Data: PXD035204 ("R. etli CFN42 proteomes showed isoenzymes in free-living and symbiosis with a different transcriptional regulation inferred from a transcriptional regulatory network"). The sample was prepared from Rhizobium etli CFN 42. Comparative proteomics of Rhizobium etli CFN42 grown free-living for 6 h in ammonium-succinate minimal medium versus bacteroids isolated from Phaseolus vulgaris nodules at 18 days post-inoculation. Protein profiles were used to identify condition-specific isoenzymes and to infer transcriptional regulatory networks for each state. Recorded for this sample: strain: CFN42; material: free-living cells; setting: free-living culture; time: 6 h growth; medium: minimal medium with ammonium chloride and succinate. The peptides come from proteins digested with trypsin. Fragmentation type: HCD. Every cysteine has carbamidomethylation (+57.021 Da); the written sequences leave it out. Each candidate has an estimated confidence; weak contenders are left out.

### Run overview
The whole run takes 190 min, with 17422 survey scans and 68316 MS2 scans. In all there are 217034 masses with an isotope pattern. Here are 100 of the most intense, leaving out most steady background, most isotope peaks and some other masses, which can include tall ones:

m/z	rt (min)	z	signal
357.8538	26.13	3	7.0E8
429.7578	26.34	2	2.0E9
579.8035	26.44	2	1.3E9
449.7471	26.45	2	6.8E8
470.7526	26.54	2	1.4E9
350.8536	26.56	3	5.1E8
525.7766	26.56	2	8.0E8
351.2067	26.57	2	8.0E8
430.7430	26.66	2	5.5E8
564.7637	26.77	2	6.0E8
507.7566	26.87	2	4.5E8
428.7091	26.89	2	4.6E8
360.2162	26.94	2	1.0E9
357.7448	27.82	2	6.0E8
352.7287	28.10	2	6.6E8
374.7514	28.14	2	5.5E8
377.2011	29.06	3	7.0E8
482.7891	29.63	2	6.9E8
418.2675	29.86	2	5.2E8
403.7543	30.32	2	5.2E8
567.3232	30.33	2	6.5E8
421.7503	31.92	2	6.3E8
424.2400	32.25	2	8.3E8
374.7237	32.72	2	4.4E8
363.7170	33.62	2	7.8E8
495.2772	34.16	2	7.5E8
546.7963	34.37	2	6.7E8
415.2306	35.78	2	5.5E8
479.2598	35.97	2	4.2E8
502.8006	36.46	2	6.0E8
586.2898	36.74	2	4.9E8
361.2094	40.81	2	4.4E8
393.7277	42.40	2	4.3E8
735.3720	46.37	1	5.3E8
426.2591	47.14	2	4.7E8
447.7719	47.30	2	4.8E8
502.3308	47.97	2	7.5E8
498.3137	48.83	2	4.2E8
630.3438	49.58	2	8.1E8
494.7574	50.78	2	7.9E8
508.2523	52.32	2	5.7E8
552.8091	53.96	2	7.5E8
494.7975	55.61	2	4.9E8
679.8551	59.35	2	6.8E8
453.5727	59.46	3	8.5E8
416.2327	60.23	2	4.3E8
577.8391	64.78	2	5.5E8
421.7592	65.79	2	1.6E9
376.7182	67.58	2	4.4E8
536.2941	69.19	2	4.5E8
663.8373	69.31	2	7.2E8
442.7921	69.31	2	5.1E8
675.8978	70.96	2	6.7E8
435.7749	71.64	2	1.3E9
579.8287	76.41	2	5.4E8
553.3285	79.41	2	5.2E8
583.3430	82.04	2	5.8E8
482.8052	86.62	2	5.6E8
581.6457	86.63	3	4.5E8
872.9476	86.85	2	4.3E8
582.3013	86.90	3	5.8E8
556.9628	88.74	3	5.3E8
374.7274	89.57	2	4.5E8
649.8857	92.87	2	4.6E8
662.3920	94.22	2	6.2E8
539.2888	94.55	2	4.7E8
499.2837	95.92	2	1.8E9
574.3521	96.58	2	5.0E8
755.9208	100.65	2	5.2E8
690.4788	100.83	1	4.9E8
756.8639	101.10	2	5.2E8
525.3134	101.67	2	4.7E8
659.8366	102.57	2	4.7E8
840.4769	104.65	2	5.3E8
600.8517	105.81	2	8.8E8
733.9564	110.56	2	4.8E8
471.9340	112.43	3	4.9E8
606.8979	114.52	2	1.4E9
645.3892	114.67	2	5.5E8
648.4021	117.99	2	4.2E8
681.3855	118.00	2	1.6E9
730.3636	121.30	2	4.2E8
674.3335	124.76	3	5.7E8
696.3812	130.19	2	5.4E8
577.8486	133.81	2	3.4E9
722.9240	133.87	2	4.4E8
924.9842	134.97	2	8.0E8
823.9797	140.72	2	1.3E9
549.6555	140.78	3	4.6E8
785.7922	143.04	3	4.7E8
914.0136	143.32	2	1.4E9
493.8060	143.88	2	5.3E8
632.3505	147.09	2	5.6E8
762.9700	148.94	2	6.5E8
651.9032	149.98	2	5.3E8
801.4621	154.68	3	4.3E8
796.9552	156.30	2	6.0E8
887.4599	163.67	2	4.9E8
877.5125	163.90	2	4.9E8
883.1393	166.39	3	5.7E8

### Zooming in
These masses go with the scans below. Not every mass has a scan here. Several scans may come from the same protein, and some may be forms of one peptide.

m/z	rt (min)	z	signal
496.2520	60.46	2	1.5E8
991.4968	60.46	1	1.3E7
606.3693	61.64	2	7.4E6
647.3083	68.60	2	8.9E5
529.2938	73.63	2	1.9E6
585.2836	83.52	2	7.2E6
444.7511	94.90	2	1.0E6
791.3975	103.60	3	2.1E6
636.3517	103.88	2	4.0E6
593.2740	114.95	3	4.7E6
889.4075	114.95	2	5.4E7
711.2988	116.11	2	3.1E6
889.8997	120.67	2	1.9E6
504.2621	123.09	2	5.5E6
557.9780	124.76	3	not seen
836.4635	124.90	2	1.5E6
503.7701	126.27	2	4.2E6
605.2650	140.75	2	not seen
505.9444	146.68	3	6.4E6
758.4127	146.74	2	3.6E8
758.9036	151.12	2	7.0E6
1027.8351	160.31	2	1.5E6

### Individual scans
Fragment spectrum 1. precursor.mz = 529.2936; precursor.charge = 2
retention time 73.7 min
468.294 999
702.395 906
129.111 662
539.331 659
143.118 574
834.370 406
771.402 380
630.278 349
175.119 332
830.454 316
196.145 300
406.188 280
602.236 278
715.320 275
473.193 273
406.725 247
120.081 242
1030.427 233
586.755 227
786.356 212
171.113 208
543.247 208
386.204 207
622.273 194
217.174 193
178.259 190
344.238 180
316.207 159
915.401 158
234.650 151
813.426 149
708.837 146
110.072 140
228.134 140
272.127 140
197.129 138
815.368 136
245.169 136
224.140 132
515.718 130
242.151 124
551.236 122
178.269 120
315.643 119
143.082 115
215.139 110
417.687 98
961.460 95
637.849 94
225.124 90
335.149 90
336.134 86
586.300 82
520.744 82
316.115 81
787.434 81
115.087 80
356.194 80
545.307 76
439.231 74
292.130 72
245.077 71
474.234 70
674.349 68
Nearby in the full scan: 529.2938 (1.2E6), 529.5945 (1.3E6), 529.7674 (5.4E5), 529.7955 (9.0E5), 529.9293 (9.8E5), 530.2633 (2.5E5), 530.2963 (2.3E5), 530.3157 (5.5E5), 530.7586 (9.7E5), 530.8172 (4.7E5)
Assignments:
175.12,y1
228.13,b3
356.19,b4
468.29,y4
539.33,y5
702.40,y6
813.43,y7-17
830.45,y7
Top hit: GGIQYAPPVR - 99%

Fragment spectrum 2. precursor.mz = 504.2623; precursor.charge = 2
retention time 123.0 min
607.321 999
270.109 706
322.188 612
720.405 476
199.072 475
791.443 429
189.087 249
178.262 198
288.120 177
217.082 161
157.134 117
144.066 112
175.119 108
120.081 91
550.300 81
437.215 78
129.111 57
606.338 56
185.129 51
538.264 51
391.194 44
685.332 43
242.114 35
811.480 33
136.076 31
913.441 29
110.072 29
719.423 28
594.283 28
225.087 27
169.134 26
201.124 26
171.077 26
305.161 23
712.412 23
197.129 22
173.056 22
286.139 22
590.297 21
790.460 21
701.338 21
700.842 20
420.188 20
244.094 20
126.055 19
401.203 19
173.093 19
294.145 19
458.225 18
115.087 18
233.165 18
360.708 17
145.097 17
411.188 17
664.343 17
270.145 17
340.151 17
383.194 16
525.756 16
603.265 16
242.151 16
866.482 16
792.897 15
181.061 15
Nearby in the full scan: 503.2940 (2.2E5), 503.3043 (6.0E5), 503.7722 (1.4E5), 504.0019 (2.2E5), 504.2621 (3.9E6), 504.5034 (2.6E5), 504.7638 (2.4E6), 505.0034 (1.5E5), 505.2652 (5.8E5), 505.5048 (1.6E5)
Assignments:
120.08,imm F
145.10,int TA-28
157.13,int AL-28
173.09,int TA
175.12,y1
185.13,int AL
189.09,a2
199.07,b2-18
217.08,b2
242.15,int ALG
270.11,b3-18
286.14,int GLN[+0.9840]
288.12,b3
305.16,y2-17
322.19,y2
360.71,y6(2+)
383.19,b4-18
401.20,b4
420.19,y3-17
437.22,y3
458.23,b5
550.30,y4
590.30,y5-17
607.32,y5
720.41,y6
791.44,y7
Top hit: DTALGLN[+0.9840]FR - 99%

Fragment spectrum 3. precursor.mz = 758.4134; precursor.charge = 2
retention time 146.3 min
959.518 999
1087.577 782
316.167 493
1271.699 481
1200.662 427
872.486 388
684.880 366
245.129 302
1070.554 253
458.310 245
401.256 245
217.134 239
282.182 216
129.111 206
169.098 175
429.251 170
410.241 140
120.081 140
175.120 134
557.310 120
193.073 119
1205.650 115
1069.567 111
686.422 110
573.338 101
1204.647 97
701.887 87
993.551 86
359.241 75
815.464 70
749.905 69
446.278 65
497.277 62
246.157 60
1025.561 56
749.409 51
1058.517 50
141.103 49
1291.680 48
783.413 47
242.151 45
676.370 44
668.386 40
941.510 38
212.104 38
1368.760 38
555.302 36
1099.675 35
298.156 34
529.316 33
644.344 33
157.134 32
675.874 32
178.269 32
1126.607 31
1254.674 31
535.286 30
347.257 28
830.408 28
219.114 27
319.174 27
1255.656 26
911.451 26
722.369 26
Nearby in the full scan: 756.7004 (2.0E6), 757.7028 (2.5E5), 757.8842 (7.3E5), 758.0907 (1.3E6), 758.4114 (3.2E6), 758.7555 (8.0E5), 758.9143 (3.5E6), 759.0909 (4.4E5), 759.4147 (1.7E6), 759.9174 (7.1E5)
Assignments:
120.08,imm F
141.10,int PA-28
169.10,int PA
175.12,y1
217.13,a2
242.15,int LQ
245.13,b2
246.16,y2
282.18,int PAL
298.16,b3-18
316.17,b3
359.24,y3
401.26,a4
410.24,int PALQ
429.25,b4
458.31,y4
497.28,int PALQS
529.32,a5
535.29,y10-18(2+)
557.31,b5
573.34,y5
644.34,b6
675.87,y13-18(2+)
676.37,y13-17(2+)
684.88,y13(2+)
686.42,y6
749.41,prec-18(2+)
749.91,prec-17(2+)
815.46,y7
830.41,b8
872.49,y8
941.51,y9-18
959.52,y9
1058.52,b10
1069.57,y10-18
1070.55,y10-17
1087.58,y10
1200.66,y11
1254.67,y12-17
1271.70,y12
1368.76,y13
Top hit: FPALQSGEIDVLAR - 99%

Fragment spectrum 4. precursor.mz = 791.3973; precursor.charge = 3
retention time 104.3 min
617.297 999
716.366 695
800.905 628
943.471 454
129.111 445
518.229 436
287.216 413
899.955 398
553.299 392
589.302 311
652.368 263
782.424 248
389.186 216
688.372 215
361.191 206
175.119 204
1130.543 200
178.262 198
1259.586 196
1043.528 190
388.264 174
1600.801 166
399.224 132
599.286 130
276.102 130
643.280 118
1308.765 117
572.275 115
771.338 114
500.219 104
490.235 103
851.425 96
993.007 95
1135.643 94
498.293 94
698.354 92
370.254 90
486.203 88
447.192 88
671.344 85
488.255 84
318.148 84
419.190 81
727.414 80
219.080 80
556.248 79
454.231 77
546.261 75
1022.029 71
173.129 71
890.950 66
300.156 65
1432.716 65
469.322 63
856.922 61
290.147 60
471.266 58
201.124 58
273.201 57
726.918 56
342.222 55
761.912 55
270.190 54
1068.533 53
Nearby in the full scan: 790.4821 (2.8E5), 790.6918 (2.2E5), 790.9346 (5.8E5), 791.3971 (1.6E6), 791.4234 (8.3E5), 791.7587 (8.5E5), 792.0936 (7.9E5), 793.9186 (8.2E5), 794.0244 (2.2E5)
Assignments: nothing assigned
Top hit: no reliable match

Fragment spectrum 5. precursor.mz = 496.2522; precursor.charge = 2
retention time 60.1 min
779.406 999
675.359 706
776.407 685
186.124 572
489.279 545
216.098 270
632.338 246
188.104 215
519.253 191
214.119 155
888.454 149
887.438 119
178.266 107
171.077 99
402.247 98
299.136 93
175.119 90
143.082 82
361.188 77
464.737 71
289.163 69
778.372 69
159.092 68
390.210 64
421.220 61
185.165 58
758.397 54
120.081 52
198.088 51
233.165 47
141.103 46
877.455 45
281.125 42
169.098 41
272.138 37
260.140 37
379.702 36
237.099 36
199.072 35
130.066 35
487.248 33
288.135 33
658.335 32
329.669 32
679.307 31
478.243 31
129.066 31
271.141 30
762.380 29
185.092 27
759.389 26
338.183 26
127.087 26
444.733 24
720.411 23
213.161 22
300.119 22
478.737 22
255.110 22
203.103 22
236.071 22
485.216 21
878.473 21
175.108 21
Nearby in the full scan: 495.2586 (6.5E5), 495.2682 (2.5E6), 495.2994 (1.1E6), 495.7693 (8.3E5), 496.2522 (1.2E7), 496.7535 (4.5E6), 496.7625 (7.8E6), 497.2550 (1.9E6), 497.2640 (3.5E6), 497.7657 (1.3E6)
Assignments:
159.09,imm W
175.11,int TT-28
175.12,y1
185.09,int TT-18
188.10,a2
198.09,b2-18
199.07,b2-17
203.10,int TT
216.10,b2
260.14,int TW-28
272.14,y2-17
288.14,int TW
289.16,y2
299.14,b3-18
300.12,b3-17
329.67,y5-17(2+)
338.18,y5(2+)
379.70,y6-18(2+)
402.25,y3
485.22,b4-18
487.25,prec-18(2+)
489.28,y4
658.34,y5-17
675.36,y5
758.40,y6-18
776.41,y6
877.46,y7
Top hit: NTTWSINR - 99%
Probably co-isolated: NVFIEQSR (2+, m/z 496.76): b2 214.12, b3 361.19, y3 390.21, y4 519.25, y5 632.34, y6 779.41, y7 878.47

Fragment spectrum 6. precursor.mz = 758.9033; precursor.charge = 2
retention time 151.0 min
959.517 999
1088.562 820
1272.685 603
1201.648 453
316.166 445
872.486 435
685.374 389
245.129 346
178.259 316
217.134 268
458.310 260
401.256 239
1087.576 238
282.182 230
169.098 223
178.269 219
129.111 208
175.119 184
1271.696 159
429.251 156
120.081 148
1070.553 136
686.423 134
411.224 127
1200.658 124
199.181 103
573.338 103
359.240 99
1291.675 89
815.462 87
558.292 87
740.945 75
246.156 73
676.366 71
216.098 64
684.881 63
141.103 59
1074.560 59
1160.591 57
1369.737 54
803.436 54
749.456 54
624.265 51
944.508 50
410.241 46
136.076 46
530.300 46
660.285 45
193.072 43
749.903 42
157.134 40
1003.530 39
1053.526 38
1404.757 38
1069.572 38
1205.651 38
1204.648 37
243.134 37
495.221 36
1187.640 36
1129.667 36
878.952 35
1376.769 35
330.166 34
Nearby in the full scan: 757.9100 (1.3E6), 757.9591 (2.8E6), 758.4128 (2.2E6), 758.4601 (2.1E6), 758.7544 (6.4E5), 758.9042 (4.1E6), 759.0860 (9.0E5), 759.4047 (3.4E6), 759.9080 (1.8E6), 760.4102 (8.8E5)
Relative to scan 3, the neutral mass is about 0.98 Da heavier. Shared peaks include scan 3's y2, y3, y4, y5, y6, y7, y8 and y9. Shifted by that mass: that scan's b5 to 558.29, y10 to 1088.56, y11 to 1201.65, y12 to 1272.69, y13 to 1369.74.
Assignments:
120.08,imm F
141.10,int PA-28
169.10,int PA
175.12,y1
217.13,a2
243.13,int LQ[+0.9840]
245.13,b2
246.16,y2
282.18,int PAL
316.17,b3
330.17,int LQ[+0.9840]S
359.24,y3
401.26,a4
411.22,int PALQ[+0.9840]
429.25,b4
458.31,y4
530.30,a5
558.29,b5
573.34,y5
676.37,y13-18(2+)
685.37,y13(2+)
686.42,y6
749.90,prec-18(2+)
815.46,y7
872.49,y8
959.52,y9
1070.55,y10-18
1088.56,y10
1201.65,y11
1272.69,y12
1369.74,y13
Top hit: FPALQ[+0.9840]SGEIDVLAR - 99%

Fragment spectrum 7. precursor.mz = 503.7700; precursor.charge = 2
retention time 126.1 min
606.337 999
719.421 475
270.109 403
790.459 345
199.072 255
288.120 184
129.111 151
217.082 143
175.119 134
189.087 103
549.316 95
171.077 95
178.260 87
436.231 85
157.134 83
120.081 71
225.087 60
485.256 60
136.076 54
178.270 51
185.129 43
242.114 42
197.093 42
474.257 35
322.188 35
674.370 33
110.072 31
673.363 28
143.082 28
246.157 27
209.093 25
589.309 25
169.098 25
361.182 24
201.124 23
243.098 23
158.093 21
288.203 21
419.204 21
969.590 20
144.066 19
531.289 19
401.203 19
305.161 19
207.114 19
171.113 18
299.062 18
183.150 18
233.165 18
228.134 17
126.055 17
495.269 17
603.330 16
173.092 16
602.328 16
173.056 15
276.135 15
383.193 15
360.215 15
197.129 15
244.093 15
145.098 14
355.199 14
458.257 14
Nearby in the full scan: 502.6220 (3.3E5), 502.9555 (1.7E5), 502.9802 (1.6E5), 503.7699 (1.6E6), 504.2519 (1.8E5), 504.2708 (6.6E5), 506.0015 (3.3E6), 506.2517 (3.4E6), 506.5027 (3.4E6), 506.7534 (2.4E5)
Against scan 2, the neutral mass is about 0.98 Da lighter. Recurring here: scan 2's b2, b3, b4, y1 and y2. Shifted by that mass, divided by the ion's charge: that scan's y3 to 436.23, y4 to 549.32, y5 to 606.34, y6 to 719.42, y6(2+) to 360.22.
Assignments:
120.08,imm F
145.10,int TA-28
157.13,int AL-28
158.09,y1-17
171.11,int LG
173.09,int TA
175.12,y1
185.13,int AL
189.09,a2
199.07,b2-18
217.08,b2
228.13,int LN
270.11,b3-18
288.12,b3
305.16,y2-17
322.19,y2
360.22,y6(2+)
383.19,b4-18
401.20,b4
419.20,y3-17
436.23,y3
549.32,y4
589.31,y5-17
606.34,y5
719.42,y6
790.46,y7
Top hit: DTALGLNFR - 99%

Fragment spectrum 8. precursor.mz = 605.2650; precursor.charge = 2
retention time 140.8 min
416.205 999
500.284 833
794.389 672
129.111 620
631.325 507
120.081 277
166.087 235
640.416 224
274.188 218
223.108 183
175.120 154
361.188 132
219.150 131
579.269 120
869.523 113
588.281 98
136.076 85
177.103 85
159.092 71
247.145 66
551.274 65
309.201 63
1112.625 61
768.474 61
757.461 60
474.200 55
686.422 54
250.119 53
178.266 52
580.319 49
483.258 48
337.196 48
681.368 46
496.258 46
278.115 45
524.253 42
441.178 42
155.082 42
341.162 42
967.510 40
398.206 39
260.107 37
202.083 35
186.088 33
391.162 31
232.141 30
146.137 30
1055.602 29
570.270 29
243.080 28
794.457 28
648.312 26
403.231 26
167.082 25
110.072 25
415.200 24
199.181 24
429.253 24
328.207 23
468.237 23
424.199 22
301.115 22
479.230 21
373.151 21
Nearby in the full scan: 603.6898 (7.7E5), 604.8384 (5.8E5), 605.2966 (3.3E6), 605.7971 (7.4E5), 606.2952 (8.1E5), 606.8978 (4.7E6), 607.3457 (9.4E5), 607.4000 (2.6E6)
Assignments:
120.08,imm F
136.08,imm Y
166.09,y1
219.15,a2
223.11,y2
247.15,b2
361.19,b3
391.16,y4-17
496.26,a4
524.25,b4
Top hit: FVNYYDGQGF - 75%

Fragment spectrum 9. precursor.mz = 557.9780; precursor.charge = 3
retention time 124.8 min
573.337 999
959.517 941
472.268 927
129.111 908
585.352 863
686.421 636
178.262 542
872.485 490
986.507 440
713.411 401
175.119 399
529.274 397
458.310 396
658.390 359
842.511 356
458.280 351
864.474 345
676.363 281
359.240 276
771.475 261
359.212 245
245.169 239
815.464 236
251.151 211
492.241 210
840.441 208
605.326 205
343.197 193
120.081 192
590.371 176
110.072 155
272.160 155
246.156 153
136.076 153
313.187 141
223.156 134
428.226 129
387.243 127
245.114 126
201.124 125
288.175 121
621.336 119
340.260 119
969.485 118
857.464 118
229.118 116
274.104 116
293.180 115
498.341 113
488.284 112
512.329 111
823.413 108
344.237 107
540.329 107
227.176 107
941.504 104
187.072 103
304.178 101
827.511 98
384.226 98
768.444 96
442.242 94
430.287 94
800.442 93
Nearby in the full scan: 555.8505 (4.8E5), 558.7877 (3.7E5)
Relative to scan 3, the neutral mass is about 156.10 Da heavier. Recurring here: scan 3's y2, y3, y4, y5, y6, y7, y8 and y9. Shifted by that mass: scan 3's b3 to 472.27 (b4 here), b4 to 585.35 (b5 here), b5 to 713.41 (b6 here), b6 to 800.44 (b7 here), b8 to 986.51 (b9 here).
Assignments:
120.08,imm F
175.12,y1
187.07,int GE
201.12,int ID-28
229.12,int ID
246.16,y2
274.10,int SGE
293.18,b5(2+)
304.18,b2
313.19,int ALQ
359.24,y3
458.31,y4
472.27,b4
573.34,y5
585.35,b5
676.36,y13-17(2+)
686.42,y6
713.41,b6
800.44,b7
815.46,y7
840.44,b8-17
857.46,b8
872.49,y8
941.50,y9-18
959.52,y9
969.49,b9-17
986.51,b9
Top hit: RFPALQSGEIDVLAR - 99%

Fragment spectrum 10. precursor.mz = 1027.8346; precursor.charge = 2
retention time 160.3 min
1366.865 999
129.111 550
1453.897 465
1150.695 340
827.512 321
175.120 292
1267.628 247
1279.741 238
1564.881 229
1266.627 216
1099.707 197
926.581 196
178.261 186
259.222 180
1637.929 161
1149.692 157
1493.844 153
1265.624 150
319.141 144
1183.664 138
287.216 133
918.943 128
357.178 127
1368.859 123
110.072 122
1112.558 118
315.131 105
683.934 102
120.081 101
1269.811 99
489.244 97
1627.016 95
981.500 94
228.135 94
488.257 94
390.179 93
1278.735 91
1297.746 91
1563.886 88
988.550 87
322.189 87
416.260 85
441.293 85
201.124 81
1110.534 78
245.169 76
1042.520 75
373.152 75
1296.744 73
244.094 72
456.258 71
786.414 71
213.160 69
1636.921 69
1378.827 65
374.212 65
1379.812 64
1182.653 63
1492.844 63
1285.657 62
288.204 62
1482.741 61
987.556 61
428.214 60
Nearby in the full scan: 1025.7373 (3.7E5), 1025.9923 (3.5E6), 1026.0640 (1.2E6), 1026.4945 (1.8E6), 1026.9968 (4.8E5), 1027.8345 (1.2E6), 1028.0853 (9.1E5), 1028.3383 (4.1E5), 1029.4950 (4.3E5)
Assignments: nothing assigned
Top hit: none found

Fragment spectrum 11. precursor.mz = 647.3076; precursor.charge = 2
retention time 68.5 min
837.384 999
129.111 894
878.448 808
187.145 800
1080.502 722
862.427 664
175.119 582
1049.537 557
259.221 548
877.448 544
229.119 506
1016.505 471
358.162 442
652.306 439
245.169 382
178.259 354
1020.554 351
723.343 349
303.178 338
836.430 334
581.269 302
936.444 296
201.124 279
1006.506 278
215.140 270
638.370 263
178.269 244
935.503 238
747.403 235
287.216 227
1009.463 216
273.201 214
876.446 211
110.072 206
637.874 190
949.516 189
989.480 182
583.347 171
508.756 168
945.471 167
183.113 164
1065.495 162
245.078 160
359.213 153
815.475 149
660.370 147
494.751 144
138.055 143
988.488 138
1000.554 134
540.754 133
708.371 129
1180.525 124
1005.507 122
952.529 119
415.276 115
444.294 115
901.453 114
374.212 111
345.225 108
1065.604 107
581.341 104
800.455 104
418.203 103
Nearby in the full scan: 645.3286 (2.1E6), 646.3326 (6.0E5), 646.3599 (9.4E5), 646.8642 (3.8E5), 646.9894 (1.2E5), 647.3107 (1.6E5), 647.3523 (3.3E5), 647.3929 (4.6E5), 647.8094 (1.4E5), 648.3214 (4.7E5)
Assignments:
175.12,y1
201.12,a2
229.12,b2
303.18,y3
358.16,b3
418.20,y4
581.27,y5
652.31,y6
723.34,y7
837.38,y8
1065.50,y10
1180.53,y11
Top hit: LDEVNAAYDAGR - 99%
Probably co-isolated: TIAM[+15.9949]DSSEGLVR (2+, m/z 647.82): b2 215.14, y4 444.29, y6 660.37, y7 747.40, y8 862.43, y9 1009.46, y10 1080.50

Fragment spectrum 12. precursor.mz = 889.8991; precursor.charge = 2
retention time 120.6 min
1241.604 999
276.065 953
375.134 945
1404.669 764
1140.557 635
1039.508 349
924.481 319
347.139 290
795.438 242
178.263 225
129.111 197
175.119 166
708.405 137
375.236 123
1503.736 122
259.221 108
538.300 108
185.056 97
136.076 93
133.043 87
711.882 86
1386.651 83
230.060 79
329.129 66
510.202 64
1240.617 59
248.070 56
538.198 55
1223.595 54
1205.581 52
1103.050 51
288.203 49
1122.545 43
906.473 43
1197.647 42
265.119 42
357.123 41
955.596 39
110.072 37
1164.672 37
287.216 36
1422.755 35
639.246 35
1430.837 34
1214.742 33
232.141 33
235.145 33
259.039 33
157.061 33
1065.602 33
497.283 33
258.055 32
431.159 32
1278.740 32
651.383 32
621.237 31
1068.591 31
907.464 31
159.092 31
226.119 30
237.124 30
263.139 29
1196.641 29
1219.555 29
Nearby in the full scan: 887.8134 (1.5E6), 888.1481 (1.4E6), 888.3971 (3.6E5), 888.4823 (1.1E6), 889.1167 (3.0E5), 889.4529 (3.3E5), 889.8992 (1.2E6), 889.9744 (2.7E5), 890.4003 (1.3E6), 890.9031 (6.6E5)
Assignments:
133.04,a1
136.08,imm Y
175.12,y1
235.15,int VY-28
237.12,int YT-28
248.07,a2
258.06,b2-18
263.14,int VY
265.12,int YT
276.07,b2
288.20,y2
347.14,a3
357.12,b3-18
375.13,b3
375.24,y3
510.20,a4
538.20,b4
538.30,y4
621.24,b5-18
639.25,b5
651.38,y5
708.41,y6
795.44,y7
906.47,y8-18
924.48,y8
1039.51,y9
1122.55,y10-18
1140.56,y10
1223.60,y11-18
1241.60,y11
1386.65,y12-18
1404.67,y12
1503.74,y13
Top hit: CDVYTTDQ[+0.9840]SGLYSLR - 99%

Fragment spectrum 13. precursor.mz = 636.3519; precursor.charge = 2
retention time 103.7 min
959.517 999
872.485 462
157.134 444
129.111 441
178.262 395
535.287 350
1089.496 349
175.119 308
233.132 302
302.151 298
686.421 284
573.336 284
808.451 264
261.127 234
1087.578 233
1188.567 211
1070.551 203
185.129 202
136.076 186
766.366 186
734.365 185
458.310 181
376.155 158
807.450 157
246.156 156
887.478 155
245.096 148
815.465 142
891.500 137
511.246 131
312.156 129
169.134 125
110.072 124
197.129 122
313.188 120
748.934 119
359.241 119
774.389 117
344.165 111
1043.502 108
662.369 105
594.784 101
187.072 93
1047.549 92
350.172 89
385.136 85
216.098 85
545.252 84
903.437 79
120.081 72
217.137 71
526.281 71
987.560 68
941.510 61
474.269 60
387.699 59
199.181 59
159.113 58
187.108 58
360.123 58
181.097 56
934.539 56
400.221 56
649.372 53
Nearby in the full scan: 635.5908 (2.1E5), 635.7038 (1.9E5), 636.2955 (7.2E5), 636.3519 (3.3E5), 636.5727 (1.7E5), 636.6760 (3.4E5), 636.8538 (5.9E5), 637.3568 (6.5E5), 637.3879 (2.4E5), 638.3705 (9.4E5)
Compared with scan 3, this peptide measures about 244.12 Da lighter. Shared peaks include scan 3's y3, y4, y5, y6, y7, y8, y9 and y10. Shifted by that mass: that scan's b4 to 185.13 (b2 here), b5 to 313.19 (b3 here), b6 to 400.22 (b4 here).
Assignments:
157.13,a2
175.12,y1
185.13,b2
187.07,int GE
216.10,int QS
246.16,y2
313.19,b3
359.24,y3
400.22,b4
458.31,y4
535.29,y10-18(2+)
573.34,y5
686.42,y6
815.47,y7
872.49,y8
941.51,y9-18
959.52,y9
1070.55,y10-17
1087.58,y10
Top hit: ALQSGEIDVLAR - 99%

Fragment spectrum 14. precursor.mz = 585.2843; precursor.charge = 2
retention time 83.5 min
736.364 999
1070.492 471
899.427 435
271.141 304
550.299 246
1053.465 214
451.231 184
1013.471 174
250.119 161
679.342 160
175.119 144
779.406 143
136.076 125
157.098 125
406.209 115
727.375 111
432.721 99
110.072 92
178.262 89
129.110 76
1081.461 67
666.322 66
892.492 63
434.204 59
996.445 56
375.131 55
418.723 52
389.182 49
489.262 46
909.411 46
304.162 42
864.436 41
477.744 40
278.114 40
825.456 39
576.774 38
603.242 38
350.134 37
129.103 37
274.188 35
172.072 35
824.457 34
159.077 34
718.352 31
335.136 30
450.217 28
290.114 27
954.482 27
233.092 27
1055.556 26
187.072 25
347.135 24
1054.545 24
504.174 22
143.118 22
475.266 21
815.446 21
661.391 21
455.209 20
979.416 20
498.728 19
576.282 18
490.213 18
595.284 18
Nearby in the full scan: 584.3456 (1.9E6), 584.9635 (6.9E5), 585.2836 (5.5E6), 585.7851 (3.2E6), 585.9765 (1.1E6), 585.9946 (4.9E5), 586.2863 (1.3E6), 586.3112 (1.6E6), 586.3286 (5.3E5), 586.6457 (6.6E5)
Assignments:
129.10,a2
136.08,imm Y
157.10,b2
159.08,int GE-28
172.07,int GN
175.12,y1
187.07,int GE
250.12,int NY-28
271.14,b3
278.11,int NY
304.16,y2
335.14,int GNY
350.13,int YGE
406.21,a4
434.20,b4
450.22,y7(2+)
451.23,y3
498.73,y8-17(2+)
550.30,y4
576.28,prec-18(2+)
576.77,prec-17(2+)
603.24,b6-17
679.34,y5
718.35,y6-18
736.36,y6
899.43,y7
996.45,y8-17
1013.47,y8
1053.47,y9-17
1070.49,y9
Top hit: VGNYGEVFER - 99%

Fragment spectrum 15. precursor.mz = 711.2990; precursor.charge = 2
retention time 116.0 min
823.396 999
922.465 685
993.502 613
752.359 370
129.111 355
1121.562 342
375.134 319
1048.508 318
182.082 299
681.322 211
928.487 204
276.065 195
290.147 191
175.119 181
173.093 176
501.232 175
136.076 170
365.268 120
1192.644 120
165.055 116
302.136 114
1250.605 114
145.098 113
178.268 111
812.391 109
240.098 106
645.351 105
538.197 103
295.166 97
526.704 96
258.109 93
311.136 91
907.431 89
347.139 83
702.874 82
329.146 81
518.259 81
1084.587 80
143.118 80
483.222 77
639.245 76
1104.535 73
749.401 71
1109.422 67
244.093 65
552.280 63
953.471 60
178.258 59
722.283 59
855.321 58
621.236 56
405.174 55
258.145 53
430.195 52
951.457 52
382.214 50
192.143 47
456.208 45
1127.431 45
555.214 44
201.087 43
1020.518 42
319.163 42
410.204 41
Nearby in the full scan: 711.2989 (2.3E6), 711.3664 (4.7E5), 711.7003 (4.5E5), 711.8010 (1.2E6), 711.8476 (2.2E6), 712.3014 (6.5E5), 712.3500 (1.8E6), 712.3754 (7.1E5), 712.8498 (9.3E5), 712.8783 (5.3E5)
Relative to scan 12, this peptide measures about 357.20 Da lighter. Recurring here: that scan's b2, b3, b4 and b5.
Assignments:
136.08,imm Y
182.08,y1
276.07,b2
295.17,y2
347.14,a3
375.13,b3
538.20,b4
621.24,b5-18
639.25,b5
722.28,b6-18
855.32,b7
1109.42,b10-18
1127.43,b10
Top hit: CDVYTTDQSGLY - 99%

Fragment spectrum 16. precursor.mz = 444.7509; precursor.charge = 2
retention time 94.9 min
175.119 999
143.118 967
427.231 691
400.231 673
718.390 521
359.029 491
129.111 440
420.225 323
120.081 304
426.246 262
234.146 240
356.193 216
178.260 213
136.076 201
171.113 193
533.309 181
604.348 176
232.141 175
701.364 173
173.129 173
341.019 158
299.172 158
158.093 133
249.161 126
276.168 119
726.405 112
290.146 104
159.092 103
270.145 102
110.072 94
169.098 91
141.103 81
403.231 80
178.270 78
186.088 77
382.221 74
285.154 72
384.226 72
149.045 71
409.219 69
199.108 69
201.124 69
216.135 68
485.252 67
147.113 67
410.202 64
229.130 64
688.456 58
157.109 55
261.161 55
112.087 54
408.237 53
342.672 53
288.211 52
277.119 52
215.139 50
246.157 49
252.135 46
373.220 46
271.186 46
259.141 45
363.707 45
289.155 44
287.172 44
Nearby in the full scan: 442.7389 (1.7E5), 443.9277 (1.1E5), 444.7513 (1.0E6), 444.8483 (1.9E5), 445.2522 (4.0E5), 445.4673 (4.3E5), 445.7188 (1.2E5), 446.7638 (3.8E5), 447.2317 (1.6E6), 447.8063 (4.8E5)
Assignments:
143.12,a2
147.11,y1
159.09,imm W
171.11,b2
216.14,y2-18
234.15,y2
285.15,b3
299.17,int LNA
356.19,b4
420.23,y3
485.25,int NALW
533.31,y4
604.35,y5
701.36,y6-17
718.39,y6
Top hit: GLNALWSK - 99%

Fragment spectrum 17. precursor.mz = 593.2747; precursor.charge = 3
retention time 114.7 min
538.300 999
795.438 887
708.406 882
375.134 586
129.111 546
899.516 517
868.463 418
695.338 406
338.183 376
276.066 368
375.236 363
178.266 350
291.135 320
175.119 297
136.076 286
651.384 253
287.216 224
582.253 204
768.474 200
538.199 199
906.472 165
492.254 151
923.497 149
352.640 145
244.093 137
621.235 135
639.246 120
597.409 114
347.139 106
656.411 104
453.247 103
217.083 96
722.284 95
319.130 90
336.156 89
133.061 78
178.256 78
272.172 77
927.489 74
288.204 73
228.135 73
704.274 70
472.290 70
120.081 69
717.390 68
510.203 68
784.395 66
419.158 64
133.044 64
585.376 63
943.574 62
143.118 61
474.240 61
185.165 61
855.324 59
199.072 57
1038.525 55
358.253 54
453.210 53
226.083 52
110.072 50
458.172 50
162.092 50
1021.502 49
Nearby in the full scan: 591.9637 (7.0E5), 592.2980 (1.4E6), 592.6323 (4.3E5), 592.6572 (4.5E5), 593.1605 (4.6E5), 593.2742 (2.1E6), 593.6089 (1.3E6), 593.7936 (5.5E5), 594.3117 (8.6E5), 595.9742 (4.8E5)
Relative to scan 12, the neutral mass is about 0.98 Da lighter. Shared peaks include scan 12's b5, y1, y2, y3, y4, y5, y6 and y7. Shifted by that mass: scan 12's y8 to 923.50, y9 to 1038.53.
Assignments:
133.04,a1
136.08,imm Y
175.12,y1
199.07,int TD-18
217.08,int TD
244.09,int DQ
276.07,b2
288.20,y2
347.14,a3
375.13,b3
375.24,y3
453.25,y8-18(2+)
510.20,a4
538.20,b4
538.30,y4
621.24,b5-18
639.25,b5
651.38,y5
708.41,y6
722.28,b6-18
795.44,y7
855.32,b7
906.47,y8-17
923.50,y8
1021.50,y9-17
1038.53,y9
Top hit: CDVYTTDQSGLYSLR - 99%

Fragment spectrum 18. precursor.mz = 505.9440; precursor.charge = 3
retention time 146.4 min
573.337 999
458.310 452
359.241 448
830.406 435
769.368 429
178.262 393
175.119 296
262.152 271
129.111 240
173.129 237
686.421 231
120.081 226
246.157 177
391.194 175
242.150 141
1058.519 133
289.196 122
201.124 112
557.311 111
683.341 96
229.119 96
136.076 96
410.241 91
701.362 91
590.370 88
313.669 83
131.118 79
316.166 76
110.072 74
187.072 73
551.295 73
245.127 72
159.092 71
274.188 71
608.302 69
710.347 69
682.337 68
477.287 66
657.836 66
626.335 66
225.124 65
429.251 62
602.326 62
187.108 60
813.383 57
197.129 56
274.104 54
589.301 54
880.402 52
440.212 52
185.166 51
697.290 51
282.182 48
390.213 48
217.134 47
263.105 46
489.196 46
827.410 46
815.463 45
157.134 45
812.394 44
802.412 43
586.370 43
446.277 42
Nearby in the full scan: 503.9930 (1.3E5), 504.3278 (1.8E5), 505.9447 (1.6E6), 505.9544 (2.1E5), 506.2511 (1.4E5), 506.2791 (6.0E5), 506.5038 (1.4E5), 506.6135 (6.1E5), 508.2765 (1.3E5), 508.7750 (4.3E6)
Same neutral mass as scan 3, in a different charge state and at about the same time. Shared peaks include scan 3's b10, y1, y2, y3, y4, y5, y6 and y7.
Assignments:
120.08,imm F
175.12,y1
187.07,int GE
201.12,int ID-28
217.13,a2
229.12,int ID
242.15,int LQ
245.13,b2
246.16,y2
274.10,int SGE
282.18,int PAL
316.17,b3
359.24,y3
410.24,int PALQ
429.25,b4
458.31,y4
557.31,b5
573.34,y5
626.34,b6-18
686.42,y6
701.36,b7
802.41,a8
812.39,b8-18
813.38,b8-17
815.46,y7
830.41,b8
1058.52,b10
Top hit: FPALQSGEIDVLAR - 98%

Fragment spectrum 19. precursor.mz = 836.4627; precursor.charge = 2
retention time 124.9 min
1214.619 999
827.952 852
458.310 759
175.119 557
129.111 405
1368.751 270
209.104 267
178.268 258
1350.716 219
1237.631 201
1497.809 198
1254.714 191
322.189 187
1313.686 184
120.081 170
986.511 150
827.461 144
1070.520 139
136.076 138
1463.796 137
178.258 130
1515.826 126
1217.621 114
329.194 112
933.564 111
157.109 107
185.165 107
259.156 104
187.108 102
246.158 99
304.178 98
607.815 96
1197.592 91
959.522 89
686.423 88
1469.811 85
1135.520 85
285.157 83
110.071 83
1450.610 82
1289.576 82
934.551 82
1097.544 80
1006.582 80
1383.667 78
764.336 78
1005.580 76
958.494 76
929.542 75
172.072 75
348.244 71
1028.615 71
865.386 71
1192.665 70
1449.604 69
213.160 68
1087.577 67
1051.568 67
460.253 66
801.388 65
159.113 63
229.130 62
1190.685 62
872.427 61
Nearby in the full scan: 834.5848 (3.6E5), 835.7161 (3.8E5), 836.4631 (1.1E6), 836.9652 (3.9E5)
The same neutral mass as scan 9, at another charge and at about the same time. Recurring here: scan 9's b2, b9, y1, y2, y4, y6 and y9.
Assignments:
120.08,imm F
157.11,y1-18
175.12,y1
185.17,int VL-28
213.16,int VL
229.13,y2-17
246.16,y2
304.18,b2
458.31,y4
607.82,b11(2+)
686.42,y6
827.46,prec-18(2+)
827.95,prec-17(2+)
959.52,y9
986.51,b9
1087.58,y10
1197.59,b11-17
1214.62,b11
1313.69,b12
1368.75,y13
1469.81,a14
1497.81,b14
1515.83,y14
Top hit: RFPALQSGEIDVLAR - 99%

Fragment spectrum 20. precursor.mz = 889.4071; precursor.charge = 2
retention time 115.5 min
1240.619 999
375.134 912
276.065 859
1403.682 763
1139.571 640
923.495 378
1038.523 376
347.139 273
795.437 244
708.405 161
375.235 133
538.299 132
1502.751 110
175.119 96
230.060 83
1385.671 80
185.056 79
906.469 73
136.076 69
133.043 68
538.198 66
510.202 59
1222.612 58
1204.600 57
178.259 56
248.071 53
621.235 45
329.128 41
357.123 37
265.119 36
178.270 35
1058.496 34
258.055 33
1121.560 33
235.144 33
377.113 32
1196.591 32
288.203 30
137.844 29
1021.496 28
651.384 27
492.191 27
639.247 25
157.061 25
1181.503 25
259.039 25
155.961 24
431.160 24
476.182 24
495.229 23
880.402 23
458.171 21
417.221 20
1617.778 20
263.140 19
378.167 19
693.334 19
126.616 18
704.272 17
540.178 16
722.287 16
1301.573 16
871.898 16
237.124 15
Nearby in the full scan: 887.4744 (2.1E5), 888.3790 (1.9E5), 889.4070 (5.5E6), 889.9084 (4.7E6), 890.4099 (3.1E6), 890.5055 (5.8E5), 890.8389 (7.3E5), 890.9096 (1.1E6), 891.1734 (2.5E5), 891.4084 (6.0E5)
The same neutral mass as scan 17, in a different charge state. Recurring here: that scan's y2, y3, y4, y5, y6, y7, y8 and y9.
Assignments:
133.04,a1
136.08,imm Y
175.12,y1
235.14,int VY-28
237.12,int YT-28
248.07,a2
258.06,b2-18
263.14,int VY
265.12,int YT
276.07,b2
288.20,y2
347.14,a3
357.12,b3-18
375.13,b3
375.24,y3
378.17,int DVY
510.20,a4
538.20,b4
538.30,y4
621.24,b5-18
639.25,b5
651.38,y5
693.33,y12-18(2+)
708.41,y6
722.29,b6-18
795.44,y7
880.40,prec-18(2+)
906.47,y8-17
923.50,y8
1021.50,y9-17
1038.52,y9
1121.56,y10-18
1139.57,y10
1222.61,y11-18
1240.62,y11
1385.67,y12-18
1403.68,y12
1502.75,y13
1617.78,y14
Top hit: CDVYTTDQSGLYSLR - 99%

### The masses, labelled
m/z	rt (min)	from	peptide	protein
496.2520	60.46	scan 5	NTTWSINR	aapJ
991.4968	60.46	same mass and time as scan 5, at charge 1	NTTWSINR	aapJ
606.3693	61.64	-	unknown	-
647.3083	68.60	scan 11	LDEVNAAYDAGR	aapJ
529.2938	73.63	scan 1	GGIQYAPPVR	aapJ
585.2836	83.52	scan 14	VGNYGEVFER	aapJ
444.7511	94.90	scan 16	GLNALWSK	aapJ
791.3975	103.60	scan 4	unknown	-
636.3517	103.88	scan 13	ALQSGEIDVLAR	aapJ
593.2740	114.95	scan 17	CDVYTTDQSGLYSLR	aapJ
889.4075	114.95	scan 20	CDVYTTDQSGLYSLR	aapJ
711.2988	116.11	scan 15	CDVYTTDQSGLY	aapJ
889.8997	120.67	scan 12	CDVYTTDQ[+0.9840]SGLYSLR	aapJ
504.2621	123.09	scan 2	DTALGLN[+0.9840]FR	aapJ
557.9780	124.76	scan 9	RFPALQSGEIDVLAR	aapJ
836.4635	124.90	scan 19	RFPALQSGEIDVLAR	aapJ
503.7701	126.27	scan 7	DTALGLNFR	aapJ
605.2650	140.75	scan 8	FVNYYDGQGF (uncertain)	aapJ, if the peptide is right
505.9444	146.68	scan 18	FPALQSGEIDVLAR	aapJ
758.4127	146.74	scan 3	FPALQSGEIDVLAR	aapJ
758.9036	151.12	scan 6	FPALQ[+0.9840]SGEIDVLAR	aapJ
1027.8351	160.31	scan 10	unknown	-

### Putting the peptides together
- Scans 1, 2, 3, 5, 6, 7, 9, 11, 12, 13, 14, 15, 16, 17, 18, 19 and 20: 11 peptides of General L-amino acid ABC transporter, substrate-binding protein (aapJ, Q2K902). These scans cover residues 95-126, 186-212, 309-318 and 331-348 of its 348 residues. Scan 8 may belong here too.